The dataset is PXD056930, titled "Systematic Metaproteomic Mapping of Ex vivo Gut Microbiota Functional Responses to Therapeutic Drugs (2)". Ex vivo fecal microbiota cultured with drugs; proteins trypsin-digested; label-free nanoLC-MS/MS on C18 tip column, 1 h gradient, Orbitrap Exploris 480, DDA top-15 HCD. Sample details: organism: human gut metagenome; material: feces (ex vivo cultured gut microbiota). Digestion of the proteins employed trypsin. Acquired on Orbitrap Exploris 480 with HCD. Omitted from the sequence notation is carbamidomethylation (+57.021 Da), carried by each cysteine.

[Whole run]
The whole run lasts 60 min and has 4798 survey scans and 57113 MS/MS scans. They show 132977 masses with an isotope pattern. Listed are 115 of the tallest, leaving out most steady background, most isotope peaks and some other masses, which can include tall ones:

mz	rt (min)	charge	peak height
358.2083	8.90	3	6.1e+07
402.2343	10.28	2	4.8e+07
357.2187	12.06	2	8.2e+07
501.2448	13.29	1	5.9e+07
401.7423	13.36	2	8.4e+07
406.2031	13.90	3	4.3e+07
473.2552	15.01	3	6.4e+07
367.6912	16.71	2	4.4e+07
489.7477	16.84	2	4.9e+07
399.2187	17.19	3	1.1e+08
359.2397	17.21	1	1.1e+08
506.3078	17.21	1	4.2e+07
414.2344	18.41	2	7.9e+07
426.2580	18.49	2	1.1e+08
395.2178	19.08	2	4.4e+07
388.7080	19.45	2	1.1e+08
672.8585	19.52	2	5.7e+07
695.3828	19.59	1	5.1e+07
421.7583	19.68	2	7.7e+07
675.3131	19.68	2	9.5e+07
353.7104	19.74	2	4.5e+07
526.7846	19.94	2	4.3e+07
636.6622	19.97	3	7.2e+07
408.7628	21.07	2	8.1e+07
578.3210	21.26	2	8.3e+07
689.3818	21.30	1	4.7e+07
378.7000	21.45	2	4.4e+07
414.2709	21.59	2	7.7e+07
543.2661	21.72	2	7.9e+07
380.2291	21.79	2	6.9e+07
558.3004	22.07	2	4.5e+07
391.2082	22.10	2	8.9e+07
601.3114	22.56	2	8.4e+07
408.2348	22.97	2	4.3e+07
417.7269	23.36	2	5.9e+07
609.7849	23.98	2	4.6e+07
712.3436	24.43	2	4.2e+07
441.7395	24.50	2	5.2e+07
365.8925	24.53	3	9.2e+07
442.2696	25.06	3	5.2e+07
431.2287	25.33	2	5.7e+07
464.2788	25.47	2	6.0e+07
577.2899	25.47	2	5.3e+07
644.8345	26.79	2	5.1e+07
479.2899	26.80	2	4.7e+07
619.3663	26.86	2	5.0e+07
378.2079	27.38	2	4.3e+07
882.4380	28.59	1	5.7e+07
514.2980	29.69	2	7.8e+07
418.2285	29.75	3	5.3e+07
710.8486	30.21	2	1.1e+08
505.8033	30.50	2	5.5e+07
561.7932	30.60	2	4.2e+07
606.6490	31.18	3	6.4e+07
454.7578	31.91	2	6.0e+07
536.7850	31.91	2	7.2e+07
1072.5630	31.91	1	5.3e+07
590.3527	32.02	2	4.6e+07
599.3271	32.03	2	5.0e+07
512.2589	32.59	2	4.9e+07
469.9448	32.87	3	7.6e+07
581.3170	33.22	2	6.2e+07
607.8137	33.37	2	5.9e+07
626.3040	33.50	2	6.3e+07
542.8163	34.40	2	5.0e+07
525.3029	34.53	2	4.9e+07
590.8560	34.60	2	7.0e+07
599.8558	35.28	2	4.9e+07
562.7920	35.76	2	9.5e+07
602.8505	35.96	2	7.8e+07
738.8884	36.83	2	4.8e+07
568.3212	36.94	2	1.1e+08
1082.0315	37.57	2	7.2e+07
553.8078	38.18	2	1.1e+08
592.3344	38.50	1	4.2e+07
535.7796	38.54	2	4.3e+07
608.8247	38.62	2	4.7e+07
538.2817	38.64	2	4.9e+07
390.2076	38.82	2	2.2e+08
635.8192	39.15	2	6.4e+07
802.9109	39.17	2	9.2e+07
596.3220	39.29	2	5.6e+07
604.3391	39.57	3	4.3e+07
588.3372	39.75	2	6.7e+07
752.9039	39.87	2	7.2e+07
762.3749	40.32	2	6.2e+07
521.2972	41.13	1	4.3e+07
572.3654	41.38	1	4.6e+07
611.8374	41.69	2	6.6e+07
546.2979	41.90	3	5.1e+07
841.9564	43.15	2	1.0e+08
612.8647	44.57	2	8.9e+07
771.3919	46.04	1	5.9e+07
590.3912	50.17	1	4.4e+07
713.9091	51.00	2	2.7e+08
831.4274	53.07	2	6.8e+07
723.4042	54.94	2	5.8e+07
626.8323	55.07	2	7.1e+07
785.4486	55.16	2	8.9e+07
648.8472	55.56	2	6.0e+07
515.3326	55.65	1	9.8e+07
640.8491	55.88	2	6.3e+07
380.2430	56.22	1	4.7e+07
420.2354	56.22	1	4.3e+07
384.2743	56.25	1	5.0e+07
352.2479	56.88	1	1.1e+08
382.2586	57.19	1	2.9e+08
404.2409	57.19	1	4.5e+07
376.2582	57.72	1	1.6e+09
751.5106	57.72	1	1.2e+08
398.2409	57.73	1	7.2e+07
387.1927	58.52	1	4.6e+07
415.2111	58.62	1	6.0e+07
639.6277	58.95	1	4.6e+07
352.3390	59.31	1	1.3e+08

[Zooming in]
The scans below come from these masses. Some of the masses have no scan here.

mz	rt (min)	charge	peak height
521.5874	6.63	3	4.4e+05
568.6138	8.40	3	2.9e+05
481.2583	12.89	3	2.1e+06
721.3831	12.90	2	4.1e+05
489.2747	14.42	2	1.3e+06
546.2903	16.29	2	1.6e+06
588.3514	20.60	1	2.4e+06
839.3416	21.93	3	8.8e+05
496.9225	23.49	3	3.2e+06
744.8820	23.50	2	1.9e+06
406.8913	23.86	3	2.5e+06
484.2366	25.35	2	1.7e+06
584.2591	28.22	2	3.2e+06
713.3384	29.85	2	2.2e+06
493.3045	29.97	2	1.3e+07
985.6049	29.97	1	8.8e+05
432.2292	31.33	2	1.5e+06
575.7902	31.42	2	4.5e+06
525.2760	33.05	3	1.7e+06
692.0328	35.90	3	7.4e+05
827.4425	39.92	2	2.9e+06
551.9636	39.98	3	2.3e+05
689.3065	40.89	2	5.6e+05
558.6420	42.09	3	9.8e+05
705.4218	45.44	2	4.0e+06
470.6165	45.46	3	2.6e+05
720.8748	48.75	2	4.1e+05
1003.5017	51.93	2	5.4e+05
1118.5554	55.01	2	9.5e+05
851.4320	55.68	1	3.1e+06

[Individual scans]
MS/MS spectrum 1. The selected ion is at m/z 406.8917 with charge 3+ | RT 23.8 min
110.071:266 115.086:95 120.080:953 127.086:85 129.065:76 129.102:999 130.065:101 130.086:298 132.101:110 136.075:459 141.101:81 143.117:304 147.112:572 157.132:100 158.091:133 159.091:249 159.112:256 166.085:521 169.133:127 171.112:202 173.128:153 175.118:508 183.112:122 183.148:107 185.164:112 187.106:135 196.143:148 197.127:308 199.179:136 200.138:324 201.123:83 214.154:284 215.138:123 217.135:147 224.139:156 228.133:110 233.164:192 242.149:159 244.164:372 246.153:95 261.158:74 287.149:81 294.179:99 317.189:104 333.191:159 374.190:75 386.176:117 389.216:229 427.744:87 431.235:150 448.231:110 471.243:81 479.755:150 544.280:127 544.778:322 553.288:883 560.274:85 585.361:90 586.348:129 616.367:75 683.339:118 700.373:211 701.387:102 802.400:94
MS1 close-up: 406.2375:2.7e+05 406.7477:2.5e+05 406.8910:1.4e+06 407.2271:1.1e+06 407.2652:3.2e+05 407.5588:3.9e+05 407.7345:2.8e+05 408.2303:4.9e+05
Possible identities:
* IFRLEENAAR [very high]
Fragment ions: 120.080: imm(F), 158.091: y1-NH3, 175.118: y1, 233.164: a2, 246.153: y2, 261.158: b2, 317.189: y3, 431.235: y4, 471.243: y8-NH3(2+), 479.755: y8(2+), 544.280: y9-H2O(2+), 544.778: y9-NH3(2+), 553.288: y9(2+), 560.274: y5, 802.400: y7

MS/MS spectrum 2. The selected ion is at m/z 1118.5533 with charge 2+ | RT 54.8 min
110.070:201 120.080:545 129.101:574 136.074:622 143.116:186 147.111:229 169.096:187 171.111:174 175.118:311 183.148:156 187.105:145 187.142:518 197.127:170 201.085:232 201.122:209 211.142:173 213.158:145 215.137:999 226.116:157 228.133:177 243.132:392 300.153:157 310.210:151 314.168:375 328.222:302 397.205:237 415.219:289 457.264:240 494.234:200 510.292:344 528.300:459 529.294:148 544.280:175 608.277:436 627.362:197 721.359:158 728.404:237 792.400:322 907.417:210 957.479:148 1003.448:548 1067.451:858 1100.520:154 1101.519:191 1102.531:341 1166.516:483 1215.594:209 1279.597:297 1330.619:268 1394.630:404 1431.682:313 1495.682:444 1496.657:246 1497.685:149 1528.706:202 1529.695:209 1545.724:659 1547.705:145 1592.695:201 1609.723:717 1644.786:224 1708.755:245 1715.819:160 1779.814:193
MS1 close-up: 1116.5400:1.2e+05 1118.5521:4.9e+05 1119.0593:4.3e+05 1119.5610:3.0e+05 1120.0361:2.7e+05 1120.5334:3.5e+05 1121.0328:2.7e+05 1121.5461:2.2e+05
Possible identities:
* TVLEALNTDLVCDAINTAM[Oxidation]R [very high]
Fragment ions: 175.118: y1, 201.122: b2, 300.153: int DAI, 314.168: int LEA, 494.234: y4, 544.280: y5-CH4SO, 608.277: y5, 627.362: b6, 721.359: y6, 792.400: y7, 907.417: y8, 957.479: b9, 1003.448: y9-CH4SO, 1067.451: y9, 1166.516: y10, 1279.597: y11, 1394.630: y12, 1431.682: y13-CH4SO, 1495.682: y13, 1545.724: y14-CH4SO, 1592.695: y14-NH3, 1609.723: y14

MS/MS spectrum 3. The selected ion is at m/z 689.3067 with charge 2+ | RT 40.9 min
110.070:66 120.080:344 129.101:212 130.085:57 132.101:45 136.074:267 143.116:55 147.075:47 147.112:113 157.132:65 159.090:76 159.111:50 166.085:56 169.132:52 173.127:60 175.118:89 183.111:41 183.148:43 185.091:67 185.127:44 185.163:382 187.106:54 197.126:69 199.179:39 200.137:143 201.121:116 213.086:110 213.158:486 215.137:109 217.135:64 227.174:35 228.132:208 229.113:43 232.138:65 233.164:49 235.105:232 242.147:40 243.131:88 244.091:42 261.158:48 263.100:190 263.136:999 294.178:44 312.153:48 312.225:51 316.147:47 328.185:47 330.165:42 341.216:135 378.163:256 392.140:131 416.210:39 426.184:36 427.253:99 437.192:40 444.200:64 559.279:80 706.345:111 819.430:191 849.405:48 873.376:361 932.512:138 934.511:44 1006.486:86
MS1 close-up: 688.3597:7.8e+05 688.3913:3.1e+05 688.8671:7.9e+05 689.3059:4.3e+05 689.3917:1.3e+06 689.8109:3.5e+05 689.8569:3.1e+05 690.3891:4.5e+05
Possible identities:
* DFEIPQDWDGR [very high]
Fragment ions: 120.080: imm(F), 159.090: imm(W), 175.118: y1, 232.138: y2, 235.105: a2, 263.100: b2, 392.140: b3, 437.192: y7(2+), 873.376: y7

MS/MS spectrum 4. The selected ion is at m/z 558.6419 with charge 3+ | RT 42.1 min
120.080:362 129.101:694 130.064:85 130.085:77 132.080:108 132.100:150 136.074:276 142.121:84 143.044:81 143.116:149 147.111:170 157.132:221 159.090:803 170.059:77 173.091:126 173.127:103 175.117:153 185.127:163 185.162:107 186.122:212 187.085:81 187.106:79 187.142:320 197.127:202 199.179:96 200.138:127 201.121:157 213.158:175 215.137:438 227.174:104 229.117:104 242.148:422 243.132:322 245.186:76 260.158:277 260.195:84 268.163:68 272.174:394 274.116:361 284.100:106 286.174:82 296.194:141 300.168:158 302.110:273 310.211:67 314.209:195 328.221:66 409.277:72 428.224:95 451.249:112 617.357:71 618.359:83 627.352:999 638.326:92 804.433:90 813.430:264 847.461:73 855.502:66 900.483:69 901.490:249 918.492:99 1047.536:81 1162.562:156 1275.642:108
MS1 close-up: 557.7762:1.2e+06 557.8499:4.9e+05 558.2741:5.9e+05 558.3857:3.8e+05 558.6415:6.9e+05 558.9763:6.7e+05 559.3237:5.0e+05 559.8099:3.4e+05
Possible identities:
* ITAILDEATDKWGIK [very high]
Fragment ions: 129.101: y1-H2O, 130.085: y1-NH3, 147.111: y1, 159.090: imm(W), 187.142: a2, 197.127: b2-H2O, 215.137: b2, 260.195: y2, 268.163: b3-H2O, 286.174: b3, 638.326: y11(2+), 847.461: y7, 900.483: y8-H2O, 918.492: y8, 1047.536: y9, 1162.562: y10, 1275.642: y11

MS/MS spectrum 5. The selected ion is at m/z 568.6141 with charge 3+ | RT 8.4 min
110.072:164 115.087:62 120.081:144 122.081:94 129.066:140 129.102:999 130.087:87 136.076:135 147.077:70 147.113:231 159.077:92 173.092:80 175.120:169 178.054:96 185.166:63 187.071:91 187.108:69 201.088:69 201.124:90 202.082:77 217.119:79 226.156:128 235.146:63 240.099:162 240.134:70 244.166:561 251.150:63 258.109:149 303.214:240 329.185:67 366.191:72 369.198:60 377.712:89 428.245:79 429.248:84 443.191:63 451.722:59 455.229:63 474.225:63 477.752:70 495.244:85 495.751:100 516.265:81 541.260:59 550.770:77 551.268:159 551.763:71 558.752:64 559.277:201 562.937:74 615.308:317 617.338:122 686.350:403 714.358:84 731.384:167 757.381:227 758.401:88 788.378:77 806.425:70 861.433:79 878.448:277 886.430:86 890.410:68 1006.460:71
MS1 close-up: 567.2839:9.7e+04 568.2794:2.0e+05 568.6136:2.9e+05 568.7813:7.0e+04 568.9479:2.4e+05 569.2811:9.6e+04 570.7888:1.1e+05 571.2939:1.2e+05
Possible identities:
* KAEKVDM[Oxidation]EAAGENAPK [very high]
Fragment ions: 129.102: y1-H2O, 130.087: y1-NH3, 147.113: y1, 226.156: y2-H2O, 240.099: int AGE-H2O, 244.166: y2, 258.109: int AGE, 329.185: b3, 429.248: y4, 474.225: b8(2+), 541.260: y5-NH3, 562.937: precursor-NH3(3+), 615.308: y6, 686.350: y7, 757.381: y8, 788.378: y15(2+), 886.430: y9

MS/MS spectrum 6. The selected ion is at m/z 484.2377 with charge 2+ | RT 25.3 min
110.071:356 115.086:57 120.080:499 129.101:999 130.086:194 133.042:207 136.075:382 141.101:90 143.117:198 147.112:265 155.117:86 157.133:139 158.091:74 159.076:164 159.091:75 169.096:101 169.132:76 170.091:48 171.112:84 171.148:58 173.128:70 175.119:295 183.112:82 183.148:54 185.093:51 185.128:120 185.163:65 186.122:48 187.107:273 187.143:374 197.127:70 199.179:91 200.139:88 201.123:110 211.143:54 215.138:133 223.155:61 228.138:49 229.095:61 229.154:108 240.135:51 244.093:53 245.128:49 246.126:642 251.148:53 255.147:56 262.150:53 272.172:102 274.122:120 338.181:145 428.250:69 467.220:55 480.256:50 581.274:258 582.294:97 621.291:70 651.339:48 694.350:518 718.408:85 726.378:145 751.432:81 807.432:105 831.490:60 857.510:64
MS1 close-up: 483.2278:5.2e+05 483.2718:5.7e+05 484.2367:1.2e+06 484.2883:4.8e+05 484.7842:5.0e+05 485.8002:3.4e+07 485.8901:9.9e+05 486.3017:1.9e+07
Possible identities:
* CLLNEYR [very high]
Fragment ions: 133.042: a1, 136.075: imm(Y), 158.091: y1-NH3, 175.119: y1, 246.126: a2, 274.122: b2, 338.181: y2, 467.220: y3, 581.274: y4, 694.350: y5, 807.432: y6

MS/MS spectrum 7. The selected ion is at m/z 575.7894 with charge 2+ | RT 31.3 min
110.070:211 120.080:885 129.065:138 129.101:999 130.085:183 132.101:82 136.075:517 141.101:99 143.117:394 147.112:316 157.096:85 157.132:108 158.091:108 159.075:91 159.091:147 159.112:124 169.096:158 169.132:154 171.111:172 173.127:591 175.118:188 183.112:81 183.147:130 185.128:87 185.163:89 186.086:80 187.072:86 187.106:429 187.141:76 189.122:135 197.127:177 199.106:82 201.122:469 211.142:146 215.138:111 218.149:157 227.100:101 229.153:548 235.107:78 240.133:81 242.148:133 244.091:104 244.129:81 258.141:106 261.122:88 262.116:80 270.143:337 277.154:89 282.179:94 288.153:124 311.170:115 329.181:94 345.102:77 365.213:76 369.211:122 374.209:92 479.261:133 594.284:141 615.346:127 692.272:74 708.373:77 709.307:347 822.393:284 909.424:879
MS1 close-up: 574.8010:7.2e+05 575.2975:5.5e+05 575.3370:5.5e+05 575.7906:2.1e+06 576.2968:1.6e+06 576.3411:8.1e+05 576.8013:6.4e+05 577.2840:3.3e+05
Possible identities:
* AGISLDDNFAK [very high]
Fragment ions: 120.080: imm(F), 129.065: b2, 129.101: y1-H2O, 130.085: y1-NH3, 147.112: y1, 201.122: y2-NH3, 218.149: y2, 240.133: int GIS-H2O, 242.148: b3, 258.141: int GIS, 311.170: b4-H2O, 329.181: b4, 345.102: int DDN, 365.213: y3, 479.261: y4, 594.284: y5, 709.307: y6, 822.393: y7, 909.424: y8

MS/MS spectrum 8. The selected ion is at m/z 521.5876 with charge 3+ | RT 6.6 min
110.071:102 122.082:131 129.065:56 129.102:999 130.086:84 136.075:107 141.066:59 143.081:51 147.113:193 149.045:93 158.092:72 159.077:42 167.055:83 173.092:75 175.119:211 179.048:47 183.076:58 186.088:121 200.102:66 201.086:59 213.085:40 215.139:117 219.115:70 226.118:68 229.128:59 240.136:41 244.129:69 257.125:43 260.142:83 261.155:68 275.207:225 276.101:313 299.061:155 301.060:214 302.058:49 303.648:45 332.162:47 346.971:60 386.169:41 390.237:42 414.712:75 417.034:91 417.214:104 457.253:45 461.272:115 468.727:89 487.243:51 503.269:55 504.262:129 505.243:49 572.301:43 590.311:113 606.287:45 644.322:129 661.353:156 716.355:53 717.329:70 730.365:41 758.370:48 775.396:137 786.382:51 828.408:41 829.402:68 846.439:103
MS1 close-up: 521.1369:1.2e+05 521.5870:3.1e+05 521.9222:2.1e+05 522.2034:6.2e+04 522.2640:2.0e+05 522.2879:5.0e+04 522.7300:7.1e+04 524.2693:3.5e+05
Possible identities:
* MKEEAQANAEADKK [very high]
Fragment ions: 129.102: y1-H2O, 130.086: y1-NH3, 147.113: y1, 186.088: b3-H2O(2+), 257.125: int ANA, 260.142: b2, 275.207: y2, 386.169: b7-NH3(2+), 390.237: y3, 414.712: y8-H2O(2+), 461.272: y4, 572.301: y5-H2O, 590.311: y5, 644.322: y6-NH3, 661.353: y6, 716.355: y13(2+), 717.329: b6, 758.370: y7-NH3, 775.396: y7, 828.408: y8-H2O, 829.402: y8-NH3, 846.439: y8

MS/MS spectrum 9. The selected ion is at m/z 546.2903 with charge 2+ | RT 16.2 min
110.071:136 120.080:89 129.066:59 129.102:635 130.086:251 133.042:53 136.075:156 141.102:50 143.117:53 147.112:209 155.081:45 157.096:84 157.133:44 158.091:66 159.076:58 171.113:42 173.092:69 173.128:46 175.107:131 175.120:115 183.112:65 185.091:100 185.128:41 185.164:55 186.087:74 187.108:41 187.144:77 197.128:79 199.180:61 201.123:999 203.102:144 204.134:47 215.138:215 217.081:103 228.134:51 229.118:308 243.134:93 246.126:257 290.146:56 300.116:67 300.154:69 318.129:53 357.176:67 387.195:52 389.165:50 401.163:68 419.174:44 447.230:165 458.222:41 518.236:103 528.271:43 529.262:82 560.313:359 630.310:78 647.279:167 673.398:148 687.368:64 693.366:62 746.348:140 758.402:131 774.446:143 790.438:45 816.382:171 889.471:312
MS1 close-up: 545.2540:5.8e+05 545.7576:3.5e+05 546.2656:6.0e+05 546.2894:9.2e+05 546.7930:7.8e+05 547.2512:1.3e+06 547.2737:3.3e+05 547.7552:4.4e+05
Possible identities:
* TTDTIIANSR [very high]
Fragment ions: 158.091: y1-NH3, 175.107: a2, 175.120: y1, 185.091: b2-H2O, 203.102: b2, 300.116: b3-H2O, 318.129: b3, 401.163: b4-H2O, 419.174: b4, 447.230: y4, 560.313: y5, 673.398: y6, 774.446: y7, 889.471: y8

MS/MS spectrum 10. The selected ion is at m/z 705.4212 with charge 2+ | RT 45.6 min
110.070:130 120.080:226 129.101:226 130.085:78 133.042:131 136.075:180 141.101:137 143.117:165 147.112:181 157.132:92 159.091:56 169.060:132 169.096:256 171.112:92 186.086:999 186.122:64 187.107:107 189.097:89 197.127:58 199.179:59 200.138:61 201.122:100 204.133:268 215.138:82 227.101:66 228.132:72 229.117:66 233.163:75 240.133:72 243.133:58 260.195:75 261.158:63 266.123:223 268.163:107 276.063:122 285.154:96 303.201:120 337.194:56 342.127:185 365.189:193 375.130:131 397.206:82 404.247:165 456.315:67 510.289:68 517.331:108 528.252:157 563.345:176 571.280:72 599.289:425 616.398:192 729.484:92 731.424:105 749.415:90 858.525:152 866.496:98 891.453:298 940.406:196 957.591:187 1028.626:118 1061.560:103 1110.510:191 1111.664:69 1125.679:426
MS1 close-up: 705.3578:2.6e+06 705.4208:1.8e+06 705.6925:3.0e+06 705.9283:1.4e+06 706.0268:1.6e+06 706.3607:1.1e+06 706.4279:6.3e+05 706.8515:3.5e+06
Possible identities:
* ANVPAVELGSIVIK [very high]
Fragment ions: 129.101: y1-H2O, 130.085: y1-NH3, 147.112: y1, 169.060: b2-NH3, 186.086: b2, 260.195: y2, 268.163: int VPA, 285.154: b3, 397.206: int PAVE, 510.289: int PAVEL, 563.345: y11(2+), 616.398: y6, 729.484: y7, 858.525: y8, 957.591: y9, 1028.626: y10, 1125.679: y11

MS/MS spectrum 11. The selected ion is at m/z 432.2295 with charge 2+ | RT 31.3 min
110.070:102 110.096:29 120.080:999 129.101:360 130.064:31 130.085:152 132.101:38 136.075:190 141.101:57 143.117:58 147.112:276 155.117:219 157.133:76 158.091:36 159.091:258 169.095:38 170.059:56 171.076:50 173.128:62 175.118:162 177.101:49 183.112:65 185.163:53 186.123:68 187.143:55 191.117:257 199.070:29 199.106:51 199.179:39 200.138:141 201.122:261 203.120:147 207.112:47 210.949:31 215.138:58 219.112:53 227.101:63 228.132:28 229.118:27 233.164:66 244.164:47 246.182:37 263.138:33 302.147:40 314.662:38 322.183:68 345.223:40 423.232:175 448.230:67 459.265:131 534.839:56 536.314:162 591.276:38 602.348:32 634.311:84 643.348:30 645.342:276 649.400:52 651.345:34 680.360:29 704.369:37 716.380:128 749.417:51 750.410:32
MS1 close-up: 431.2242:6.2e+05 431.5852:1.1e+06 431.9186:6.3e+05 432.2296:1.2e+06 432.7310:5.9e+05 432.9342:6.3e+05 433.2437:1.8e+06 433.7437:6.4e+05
Possible identities:
* FAWNVAR [very high]
Fragment ions: 120.080: imm(F), 158.091: y1-NH3, 159.091: imm(W), 175.118: y1, 191.117: a2, 219.112: b2, 314.662: y5-NH3(2+), 345.223: y3, 459.265: y4, 645.342: y5, 716.380: y6

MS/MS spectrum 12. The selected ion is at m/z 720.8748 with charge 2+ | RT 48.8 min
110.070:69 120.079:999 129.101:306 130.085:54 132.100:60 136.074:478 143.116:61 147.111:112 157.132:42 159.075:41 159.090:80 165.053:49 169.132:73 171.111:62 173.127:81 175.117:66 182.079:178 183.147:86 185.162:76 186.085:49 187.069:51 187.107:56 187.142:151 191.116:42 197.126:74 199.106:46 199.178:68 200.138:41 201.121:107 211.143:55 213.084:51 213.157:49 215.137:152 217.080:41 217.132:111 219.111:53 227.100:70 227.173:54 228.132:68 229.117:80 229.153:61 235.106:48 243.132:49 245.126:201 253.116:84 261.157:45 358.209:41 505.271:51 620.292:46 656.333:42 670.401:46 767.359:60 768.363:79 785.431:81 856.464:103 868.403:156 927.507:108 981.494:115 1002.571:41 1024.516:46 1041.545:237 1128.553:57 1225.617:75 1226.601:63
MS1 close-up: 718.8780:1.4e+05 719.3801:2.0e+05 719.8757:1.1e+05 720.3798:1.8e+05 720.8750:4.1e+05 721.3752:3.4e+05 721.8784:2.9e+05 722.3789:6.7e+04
Possible identities:
* KVTDLLDAANFAY [very high]
Fragment ions: 120.079: imm(F), 136.074: imm(Y), 182.079: y1, 211.143: b2-NH3, 235.106: y2-H2O, 253.116: y2, 670.401: b6, 785.431: b7, 856.464: b8, 927.507: b9, 1024.516: b10-NH3, 1041.545: b10

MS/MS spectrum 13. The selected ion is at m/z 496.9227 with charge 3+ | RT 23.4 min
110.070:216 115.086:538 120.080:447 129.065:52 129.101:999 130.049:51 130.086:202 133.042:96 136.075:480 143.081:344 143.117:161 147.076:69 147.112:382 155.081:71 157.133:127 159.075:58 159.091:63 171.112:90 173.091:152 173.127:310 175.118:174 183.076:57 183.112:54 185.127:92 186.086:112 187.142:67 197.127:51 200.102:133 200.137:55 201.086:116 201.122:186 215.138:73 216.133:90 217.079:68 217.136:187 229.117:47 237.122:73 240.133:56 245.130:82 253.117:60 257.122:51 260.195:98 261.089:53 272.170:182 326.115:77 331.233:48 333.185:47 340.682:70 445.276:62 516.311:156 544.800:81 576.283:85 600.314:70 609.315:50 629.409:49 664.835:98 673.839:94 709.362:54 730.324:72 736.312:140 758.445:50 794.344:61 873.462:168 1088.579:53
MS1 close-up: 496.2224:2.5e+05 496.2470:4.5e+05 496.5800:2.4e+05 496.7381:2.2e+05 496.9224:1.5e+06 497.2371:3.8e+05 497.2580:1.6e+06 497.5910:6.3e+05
Possible identities:
* AAEESKDEIANALK [very high]
Fragment ions: 115.086: a2, 129.101: y1-H2O, 130.086: y1-NH3, 143.081: b2, 147.112: y1, 257.122: int ANA, 260.195: y2, 331.233: y3, 445.276: y4, 516.311: y5, 544.800: y10(2+), 600.314: y11-H2O(2+), 609.315: y11(2+), 664.835: y12-H2O(2+), 673.839: y12(2+), 709.362: y13(2+), 758.445: y7, 873.462: y8, 1088.579: y10

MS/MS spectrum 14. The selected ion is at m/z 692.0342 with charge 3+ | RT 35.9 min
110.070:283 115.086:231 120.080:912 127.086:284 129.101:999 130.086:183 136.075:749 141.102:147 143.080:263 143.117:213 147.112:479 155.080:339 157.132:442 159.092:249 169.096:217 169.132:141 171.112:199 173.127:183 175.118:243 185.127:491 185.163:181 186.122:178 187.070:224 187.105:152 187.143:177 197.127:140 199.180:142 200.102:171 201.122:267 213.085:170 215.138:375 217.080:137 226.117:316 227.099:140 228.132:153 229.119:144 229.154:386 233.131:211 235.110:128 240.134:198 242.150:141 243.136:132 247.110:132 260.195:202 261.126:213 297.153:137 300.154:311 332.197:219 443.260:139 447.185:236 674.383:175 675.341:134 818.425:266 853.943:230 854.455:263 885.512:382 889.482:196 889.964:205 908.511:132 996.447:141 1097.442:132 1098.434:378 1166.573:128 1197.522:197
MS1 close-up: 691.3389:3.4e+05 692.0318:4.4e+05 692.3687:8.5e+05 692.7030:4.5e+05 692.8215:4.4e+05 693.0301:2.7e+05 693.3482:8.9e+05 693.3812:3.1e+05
Possible identities:
* AAGPAAGAAAAEEKTSFDVVLK [high]
Fragment ions: 115.086: a2, 120.080: imm(F), 129.101: y1-H2O, 130.086: y1-NH3, 143.080: b2, 147.112: y1, 200.102: b3, 226.117: int AGP, 240.134: int PAA, 260.195: y2, 297.153: b4, 818.425: y16(2+), 853.943: y17(2+), 908.511: y8, 1166.573: b14

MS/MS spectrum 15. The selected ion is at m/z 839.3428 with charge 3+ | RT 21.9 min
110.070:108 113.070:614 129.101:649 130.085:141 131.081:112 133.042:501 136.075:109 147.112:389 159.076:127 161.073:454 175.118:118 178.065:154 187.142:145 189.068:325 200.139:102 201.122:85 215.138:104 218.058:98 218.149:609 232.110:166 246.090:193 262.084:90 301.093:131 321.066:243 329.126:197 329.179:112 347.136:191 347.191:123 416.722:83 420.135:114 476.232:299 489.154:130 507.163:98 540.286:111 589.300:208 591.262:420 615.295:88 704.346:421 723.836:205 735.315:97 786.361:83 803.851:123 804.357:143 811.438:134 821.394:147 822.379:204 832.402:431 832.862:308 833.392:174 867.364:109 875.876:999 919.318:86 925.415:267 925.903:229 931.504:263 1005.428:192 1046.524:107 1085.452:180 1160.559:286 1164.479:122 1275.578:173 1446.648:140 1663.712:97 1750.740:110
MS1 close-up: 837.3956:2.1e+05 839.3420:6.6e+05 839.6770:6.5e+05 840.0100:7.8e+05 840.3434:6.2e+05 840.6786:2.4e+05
Possible identities:
* GMGTCCVSGCGNDNDVKIDEEAK [very high]
Fragment ions: 129.101: y1-H2O, 130.085: y1-NH3, 131.081: int GT-CO, 133.042: imm(C(cam)), 147.112: y1, 159.076: int GT, 161.073: a2, 189.068: b2, 200.139: y2-H2O, 201.122: y2-NH3, 218.058: int GC, 218.149: y2, 246.090: b3, 262.084: int TC, 321.066: int CC, 329.126: b4-H2O, 329.179: y3-H2O, 347.136: b4, 347.191: y3, 416.722: y7(2+), 420.135: int CCV, 476.232: y4, 489.154: b5-H2O, 507.163: b5, 591.262: y5, 704.346: y6, 723.836: y13(2+), 803.851: y14(2+), 804.357: y14(2+) 13C, 867.364: y16-NH3(2+), 875.876: y16(2+), 925.415: y17(2+), 931.504: y8, 1005.428: y18(2+), 1046.524: y9, 1085.452: y19(2+), 1160.559: y10, 1164.479: y21(2+), 1446.648: y13, 1663.712: y15, 1750.740: y16

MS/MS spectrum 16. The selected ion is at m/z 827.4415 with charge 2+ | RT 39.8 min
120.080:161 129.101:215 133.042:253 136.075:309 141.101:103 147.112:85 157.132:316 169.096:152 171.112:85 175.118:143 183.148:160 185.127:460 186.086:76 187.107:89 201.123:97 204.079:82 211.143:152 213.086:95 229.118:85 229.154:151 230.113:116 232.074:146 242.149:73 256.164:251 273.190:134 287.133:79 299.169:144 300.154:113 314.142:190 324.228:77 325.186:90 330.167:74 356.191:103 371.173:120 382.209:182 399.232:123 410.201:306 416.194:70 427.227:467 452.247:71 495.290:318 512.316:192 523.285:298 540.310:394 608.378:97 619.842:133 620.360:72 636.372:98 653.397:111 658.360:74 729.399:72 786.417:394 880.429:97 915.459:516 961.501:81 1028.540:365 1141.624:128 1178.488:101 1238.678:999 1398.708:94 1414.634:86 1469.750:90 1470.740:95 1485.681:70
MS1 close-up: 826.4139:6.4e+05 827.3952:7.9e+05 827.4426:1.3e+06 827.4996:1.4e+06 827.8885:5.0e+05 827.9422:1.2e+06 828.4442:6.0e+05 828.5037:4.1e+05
Possible identities:
* AIACPLLEGANLQGAR [very high]
Fragment ions: 133.042: imm(C(cam)), 157.132: a2, 175.118: y1, 185.127: b2, 256.164: b3, 299.169: int ANL, 300.154: int LEG, 324.228: int PLL, 356.191: int NLQ, 371.173: int CPL, 416.194: b4, 427.227: int ANLQ, 619.842: y12(2+), 658.360: y6, 729.399: y7, 786.417: y8, 915.459: y9, 1028.540: y10, 1141.624: y11, 1238.678: y12, 1398.708: y13, 1469.750: y14

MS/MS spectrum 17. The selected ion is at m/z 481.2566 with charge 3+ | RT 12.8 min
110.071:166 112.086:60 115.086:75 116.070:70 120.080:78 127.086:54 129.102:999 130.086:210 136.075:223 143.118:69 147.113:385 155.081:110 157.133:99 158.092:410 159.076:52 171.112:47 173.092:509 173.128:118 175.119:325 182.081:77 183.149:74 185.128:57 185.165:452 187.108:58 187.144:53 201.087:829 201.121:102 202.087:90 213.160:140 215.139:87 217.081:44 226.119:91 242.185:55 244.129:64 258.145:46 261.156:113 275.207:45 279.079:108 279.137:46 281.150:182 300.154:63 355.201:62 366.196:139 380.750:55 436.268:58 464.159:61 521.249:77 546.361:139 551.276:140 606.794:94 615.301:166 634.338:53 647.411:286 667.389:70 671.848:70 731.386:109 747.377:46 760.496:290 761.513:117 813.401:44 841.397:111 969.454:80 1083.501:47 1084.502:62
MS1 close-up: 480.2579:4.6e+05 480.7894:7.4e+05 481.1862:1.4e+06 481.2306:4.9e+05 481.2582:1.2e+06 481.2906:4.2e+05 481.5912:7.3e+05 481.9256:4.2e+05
Possible identities:
* VLQGERPMAAQNK [high]
Fragment ions: 112.086: imm(R-NH3), 129.102: y1-H2O, 130.086: y1-NH3, 147.113: y1, 185.165: a2, 213.160: b2, 244.129: y2-NH3, 261.156: y2, 551.276: y10(2+), 606.794: y11-NH3(2+), 615.301: y11(2+), 671.848: y12(2+)

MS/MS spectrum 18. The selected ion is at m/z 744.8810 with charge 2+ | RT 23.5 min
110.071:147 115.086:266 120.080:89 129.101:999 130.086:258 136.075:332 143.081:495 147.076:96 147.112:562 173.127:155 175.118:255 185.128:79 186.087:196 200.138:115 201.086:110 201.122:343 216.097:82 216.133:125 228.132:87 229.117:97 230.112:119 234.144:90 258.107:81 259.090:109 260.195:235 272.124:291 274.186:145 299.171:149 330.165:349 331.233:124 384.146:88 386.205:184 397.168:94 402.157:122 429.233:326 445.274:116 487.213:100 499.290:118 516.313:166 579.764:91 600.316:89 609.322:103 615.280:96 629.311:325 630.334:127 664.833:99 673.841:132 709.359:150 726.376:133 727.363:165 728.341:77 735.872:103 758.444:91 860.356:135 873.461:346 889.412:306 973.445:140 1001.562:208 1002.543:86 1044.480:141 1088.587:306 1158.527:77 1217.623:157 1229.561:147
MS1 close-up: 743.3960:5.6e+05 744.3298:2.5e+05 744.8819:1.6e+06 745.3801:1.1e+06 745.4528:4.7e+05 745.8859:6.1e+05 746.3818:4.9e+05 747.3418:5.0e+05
The same neutral mass as scan 13, at another charge and at about the same time. Shared peaks include scan 13's y4, y5, y7, y8, y10, y11(2+), y12(2+) and y13(2+).
Possible identities:
* AAEESKDEIANALK [very high]
Fragment ions: 115.086: a2, 129.101: y1-H2O, 130.086: y1-NH3, 143.081: b2, 147.112: y1, 185.128: int IA, 186.087: int AN, 201.086: int AE, 216.133: int SK, 259.090: int EE, 260.195: y2, 272.124: b3, 299.171: int IAN, 331.233: y3, 445.274: y4, 499.290: y5-NH3, 516.313: y5, 579.764: b11(2+), 600.316: y11-H2O(2+), 609.322: y11(2+), 615.280: b12(2+), 664.833: y12-H2O(2+), 673.841: y12(2+), 709.359: y13(2+), 735.872: precursor-H2O(2+), 758.444: y7, 860.356: b8, 873.461: y8, 973.445: b9, 1001.562: y9, 1044.480: b10, 1088.587: y10, 1158.527: b11, 1217.623: y11, 1229.561: b12

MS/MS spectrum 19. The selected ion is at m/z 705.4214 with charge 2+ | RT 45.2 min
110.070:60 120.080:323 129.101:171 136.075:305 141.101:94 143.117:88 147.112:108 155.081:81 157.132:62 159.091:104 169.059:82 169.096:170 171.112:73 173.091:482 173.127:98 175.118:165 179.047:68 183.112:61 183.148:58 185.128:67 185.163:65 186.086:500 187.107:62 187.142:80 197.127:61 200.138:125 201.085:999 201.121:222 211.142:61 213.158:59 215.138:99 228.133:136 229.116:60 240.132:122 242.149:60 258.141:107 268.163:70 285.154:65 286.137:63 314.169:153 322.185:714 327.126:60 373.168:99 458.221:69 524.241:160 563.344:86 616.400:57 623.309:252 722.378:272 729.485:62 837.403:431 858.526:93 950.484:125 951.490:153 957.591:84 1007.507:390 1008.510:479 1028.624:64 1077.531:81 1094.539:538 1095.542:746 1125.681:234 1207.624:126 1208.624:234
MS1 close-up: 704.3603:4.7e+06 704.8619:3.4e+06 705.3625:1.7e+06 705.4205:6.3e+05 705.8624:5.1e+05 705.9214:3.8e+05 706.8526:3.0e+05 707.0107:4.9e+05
Same precursor as scan 10 and at about the same time. The peaks in common include scan 10's y1, y6, y7, y8, y9, y10, y11 and y11(2+).
Possible identities:
* ANVPAVELGSIVIK [high]
Fragment ions: 129.101: y1-H2O, 147.112: y1, 169.059: b2-NH3, 186.086: b2, 285.154: b3, 563.344: y11(2+), 616.400: y6, 729.485: y7, 858.526: y8, 957.591: y9, 1028.624: y10, 1125.681: y11

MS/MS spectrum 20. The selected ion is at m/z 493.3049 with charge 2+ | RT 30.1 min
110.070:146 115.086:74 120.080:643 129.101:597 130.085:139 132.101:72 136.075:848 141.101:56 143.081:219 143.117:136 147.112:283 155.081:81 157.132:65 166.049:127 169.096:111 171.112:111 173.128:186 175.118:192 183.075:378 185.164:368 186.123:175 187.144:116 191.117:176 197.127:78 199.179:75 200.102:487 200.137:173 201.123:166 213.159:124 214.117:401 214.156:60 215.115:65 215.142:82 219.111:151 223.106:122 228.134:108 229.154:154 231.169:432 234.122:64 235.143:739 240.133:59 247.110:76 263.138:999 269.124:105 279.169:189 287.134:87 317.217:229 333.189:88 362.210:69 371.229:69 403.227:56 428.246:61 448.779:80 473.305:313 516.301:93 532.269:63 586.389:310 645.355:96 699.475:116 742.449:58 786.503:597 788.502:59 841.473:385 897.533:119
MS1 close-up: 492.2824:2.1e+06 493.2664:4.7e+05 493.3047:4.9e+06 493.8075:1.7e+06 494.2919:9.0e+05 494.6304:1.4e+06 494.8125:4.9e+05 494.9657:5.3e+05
Possible identities:
* AQSIIGVGLK [very high]
Fragment ions: 129.101: y1-H2O, 130.085: y1-NH3, 147.112: y1, 183.075: b2-NH3, 200.102: b2, 214.117: int GVG, 269.124: b3-H2O, 287.134: b3, 317.217: y3, 371.229: int SIIG, 448.779: y9-H2O(2+), 473.305: y5, 586.389: y6, 699.475: y7, 786.503: y8, 897.533: y9-NH3

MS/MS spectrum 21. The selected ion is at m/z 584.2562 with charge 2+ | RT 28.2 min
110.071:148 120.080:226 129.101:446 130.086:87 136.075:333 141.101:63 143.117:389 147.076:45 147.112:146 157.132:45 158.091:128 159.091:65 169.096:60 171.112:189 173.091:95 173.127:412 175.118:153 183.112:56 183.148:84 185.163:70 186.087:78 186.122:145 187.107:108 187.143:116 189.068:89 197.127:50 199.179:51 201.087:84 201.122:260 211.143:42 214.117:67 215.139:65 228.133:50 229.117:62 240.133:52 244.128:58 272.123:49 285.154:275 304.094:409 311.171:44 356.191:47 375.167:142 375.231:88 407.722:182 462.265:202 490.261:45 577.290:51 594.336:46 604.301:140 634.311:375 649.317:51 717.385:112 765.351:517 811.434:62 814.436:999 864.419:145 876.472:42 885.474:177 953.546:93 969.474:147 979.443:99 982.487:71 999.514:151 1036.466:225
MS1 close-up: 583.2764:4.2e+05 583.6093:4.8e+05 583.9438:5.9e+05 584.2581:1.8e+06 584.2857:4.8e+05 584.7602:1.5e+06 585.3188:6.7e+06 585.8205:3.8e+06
Possible identities:
* MGDVMGDLSSR [high]
Fragment ions: 158.091: y1-NH3, 175.118: y1, 189.068: b2, 272.123: int GDV, 304.094: b3, 462.265: y4, 577.290: y5, 634.311: y6, 765.351: y7, 864.419: y8, 979.443: y9, 1036.466: y10

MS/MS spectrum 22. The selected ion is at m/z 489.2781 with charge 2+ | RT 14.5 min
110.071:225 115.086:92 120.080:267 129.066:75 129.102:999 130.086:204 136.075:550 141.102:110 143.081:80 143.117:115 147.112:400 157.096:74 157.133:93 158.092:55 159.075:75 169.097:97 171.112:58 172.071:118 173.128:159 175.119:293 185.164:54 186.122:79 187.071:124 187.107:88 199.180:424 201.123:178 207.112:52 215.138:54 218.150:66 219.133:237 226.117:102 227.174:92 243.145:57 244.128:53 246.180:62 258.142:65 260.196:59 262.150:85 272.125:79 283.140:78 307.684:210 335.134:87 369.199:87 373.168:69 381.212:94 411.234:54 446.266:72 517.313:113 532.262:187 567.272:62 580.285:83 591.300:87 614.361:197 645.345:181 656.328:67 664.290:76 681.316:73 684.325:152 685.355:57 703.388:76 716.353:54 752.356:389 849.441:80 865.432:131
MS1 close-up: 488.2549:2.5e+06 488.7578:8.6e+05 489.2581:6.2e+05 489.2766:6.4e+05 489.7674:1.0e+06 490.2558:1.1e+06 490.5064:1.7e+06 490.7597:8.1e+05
Possible identities: unassigned

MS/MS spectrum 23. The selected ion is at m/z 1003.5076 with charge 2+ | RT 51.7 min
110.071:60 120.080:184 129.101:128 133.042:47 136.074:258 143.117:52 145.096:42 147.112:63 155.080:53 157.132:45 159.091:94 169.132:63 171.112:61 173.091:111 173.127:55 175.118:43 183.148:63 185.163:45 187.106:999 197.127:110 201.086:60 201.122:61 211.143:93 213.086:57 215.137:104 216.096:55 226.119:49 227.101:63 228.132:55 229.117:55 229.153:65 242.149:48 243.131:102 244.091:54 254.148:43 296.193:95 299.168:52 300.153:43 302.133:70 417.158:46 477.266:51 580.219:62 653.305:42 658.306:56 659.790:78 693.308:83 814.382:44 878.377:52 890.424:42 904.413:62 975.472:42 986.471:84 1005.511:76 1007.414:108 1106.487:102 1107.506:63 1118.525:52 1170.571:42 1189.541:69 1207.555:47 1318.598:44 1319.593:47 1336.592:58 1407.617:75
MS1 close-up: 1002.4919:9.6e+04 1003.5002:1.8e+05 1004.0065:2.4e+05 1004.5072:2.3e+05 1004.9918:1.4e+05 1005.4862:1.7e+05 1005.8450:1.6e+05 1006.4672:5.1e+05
Possible identities:
* TAEDYLGQEVTEAVITVPA [very high]
Fragment ions: 136.074: imm(Y), 143.117: int LG-CO, 145.096: a2, 155.080: b2-H2O, 169.132: int VP-CO, 171.112: int LG, 173.091: b2, 173.127: int VT-CO, 187.106: y2, 197.127: int VP, 201.086: int AE, 201.122: int VT, 215.137: int IT, 229.117: int EV, 299.168: int LGQ, 300.153: int EAV, 302.133: b3, 417.158: b4, 580.219: b5, 693.308: b6, 878.377: b8, 1007.414: b9, 1106.487: b10, 1189.541: b11-H2O, 1207.555: b11, 1318.598: b12-H2O, 1319.593: b12-H2O 13C, 1336.592: b12, 1407.617: b13

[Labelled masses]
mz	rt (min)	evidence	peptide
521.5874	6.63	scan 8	MKEEAQANAEADKK
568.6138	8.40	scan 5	KAEKVDM[Oxidation]EAAGENAPK
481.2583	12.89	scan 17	VLQGERPMAAQNK
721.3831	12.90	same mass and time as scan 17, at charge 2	VLQGERPMAAQNK
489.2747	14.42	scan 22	unknown
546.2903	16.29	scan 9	TTDTIIANSR
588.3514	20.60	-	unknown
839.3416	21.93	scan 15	GMGTCCVSGCGNDNDVKIDEEAK
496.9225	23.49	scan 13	AAEESKDEIANALK
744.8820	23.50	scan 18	AAEESKDEIANALK
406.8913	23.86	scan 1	IFRLEENAAR
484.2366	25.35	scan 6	CLLNEYR
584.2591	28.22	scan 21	MGDVMGDLSSR
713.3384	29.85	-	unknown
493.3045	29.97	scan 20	AQSIIGVGLK
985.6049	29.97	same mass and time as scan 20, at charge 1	AQSIIGVGLK
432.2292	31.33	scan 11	FAWNVAR
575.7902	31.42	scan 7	AGISLDDNFAK
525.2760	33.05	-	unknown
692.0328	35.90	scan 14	AAGPAAGAAAAEEKTSFDVVLK
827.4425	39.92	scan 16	AIACPLLEGANLQGAR
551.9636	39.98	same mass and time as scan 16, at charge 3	AIACPLLEGANLQGAR
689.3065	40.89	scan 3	DFEIPQDWDGR
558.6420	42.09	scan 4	ITAILDEATDKWGIK
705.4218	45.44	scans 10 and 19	ANVPAVELGSIVIK
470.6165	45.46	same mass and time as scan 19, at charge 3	ANVPAVELGSIVIK
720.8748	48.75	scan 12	KVTDLLDAANFAY
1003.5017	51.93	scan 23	TAEDYLGQEVTEAVITVPA
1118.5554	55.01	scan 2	TVLEALNTDLVCDAINTAM[Oxidation]R
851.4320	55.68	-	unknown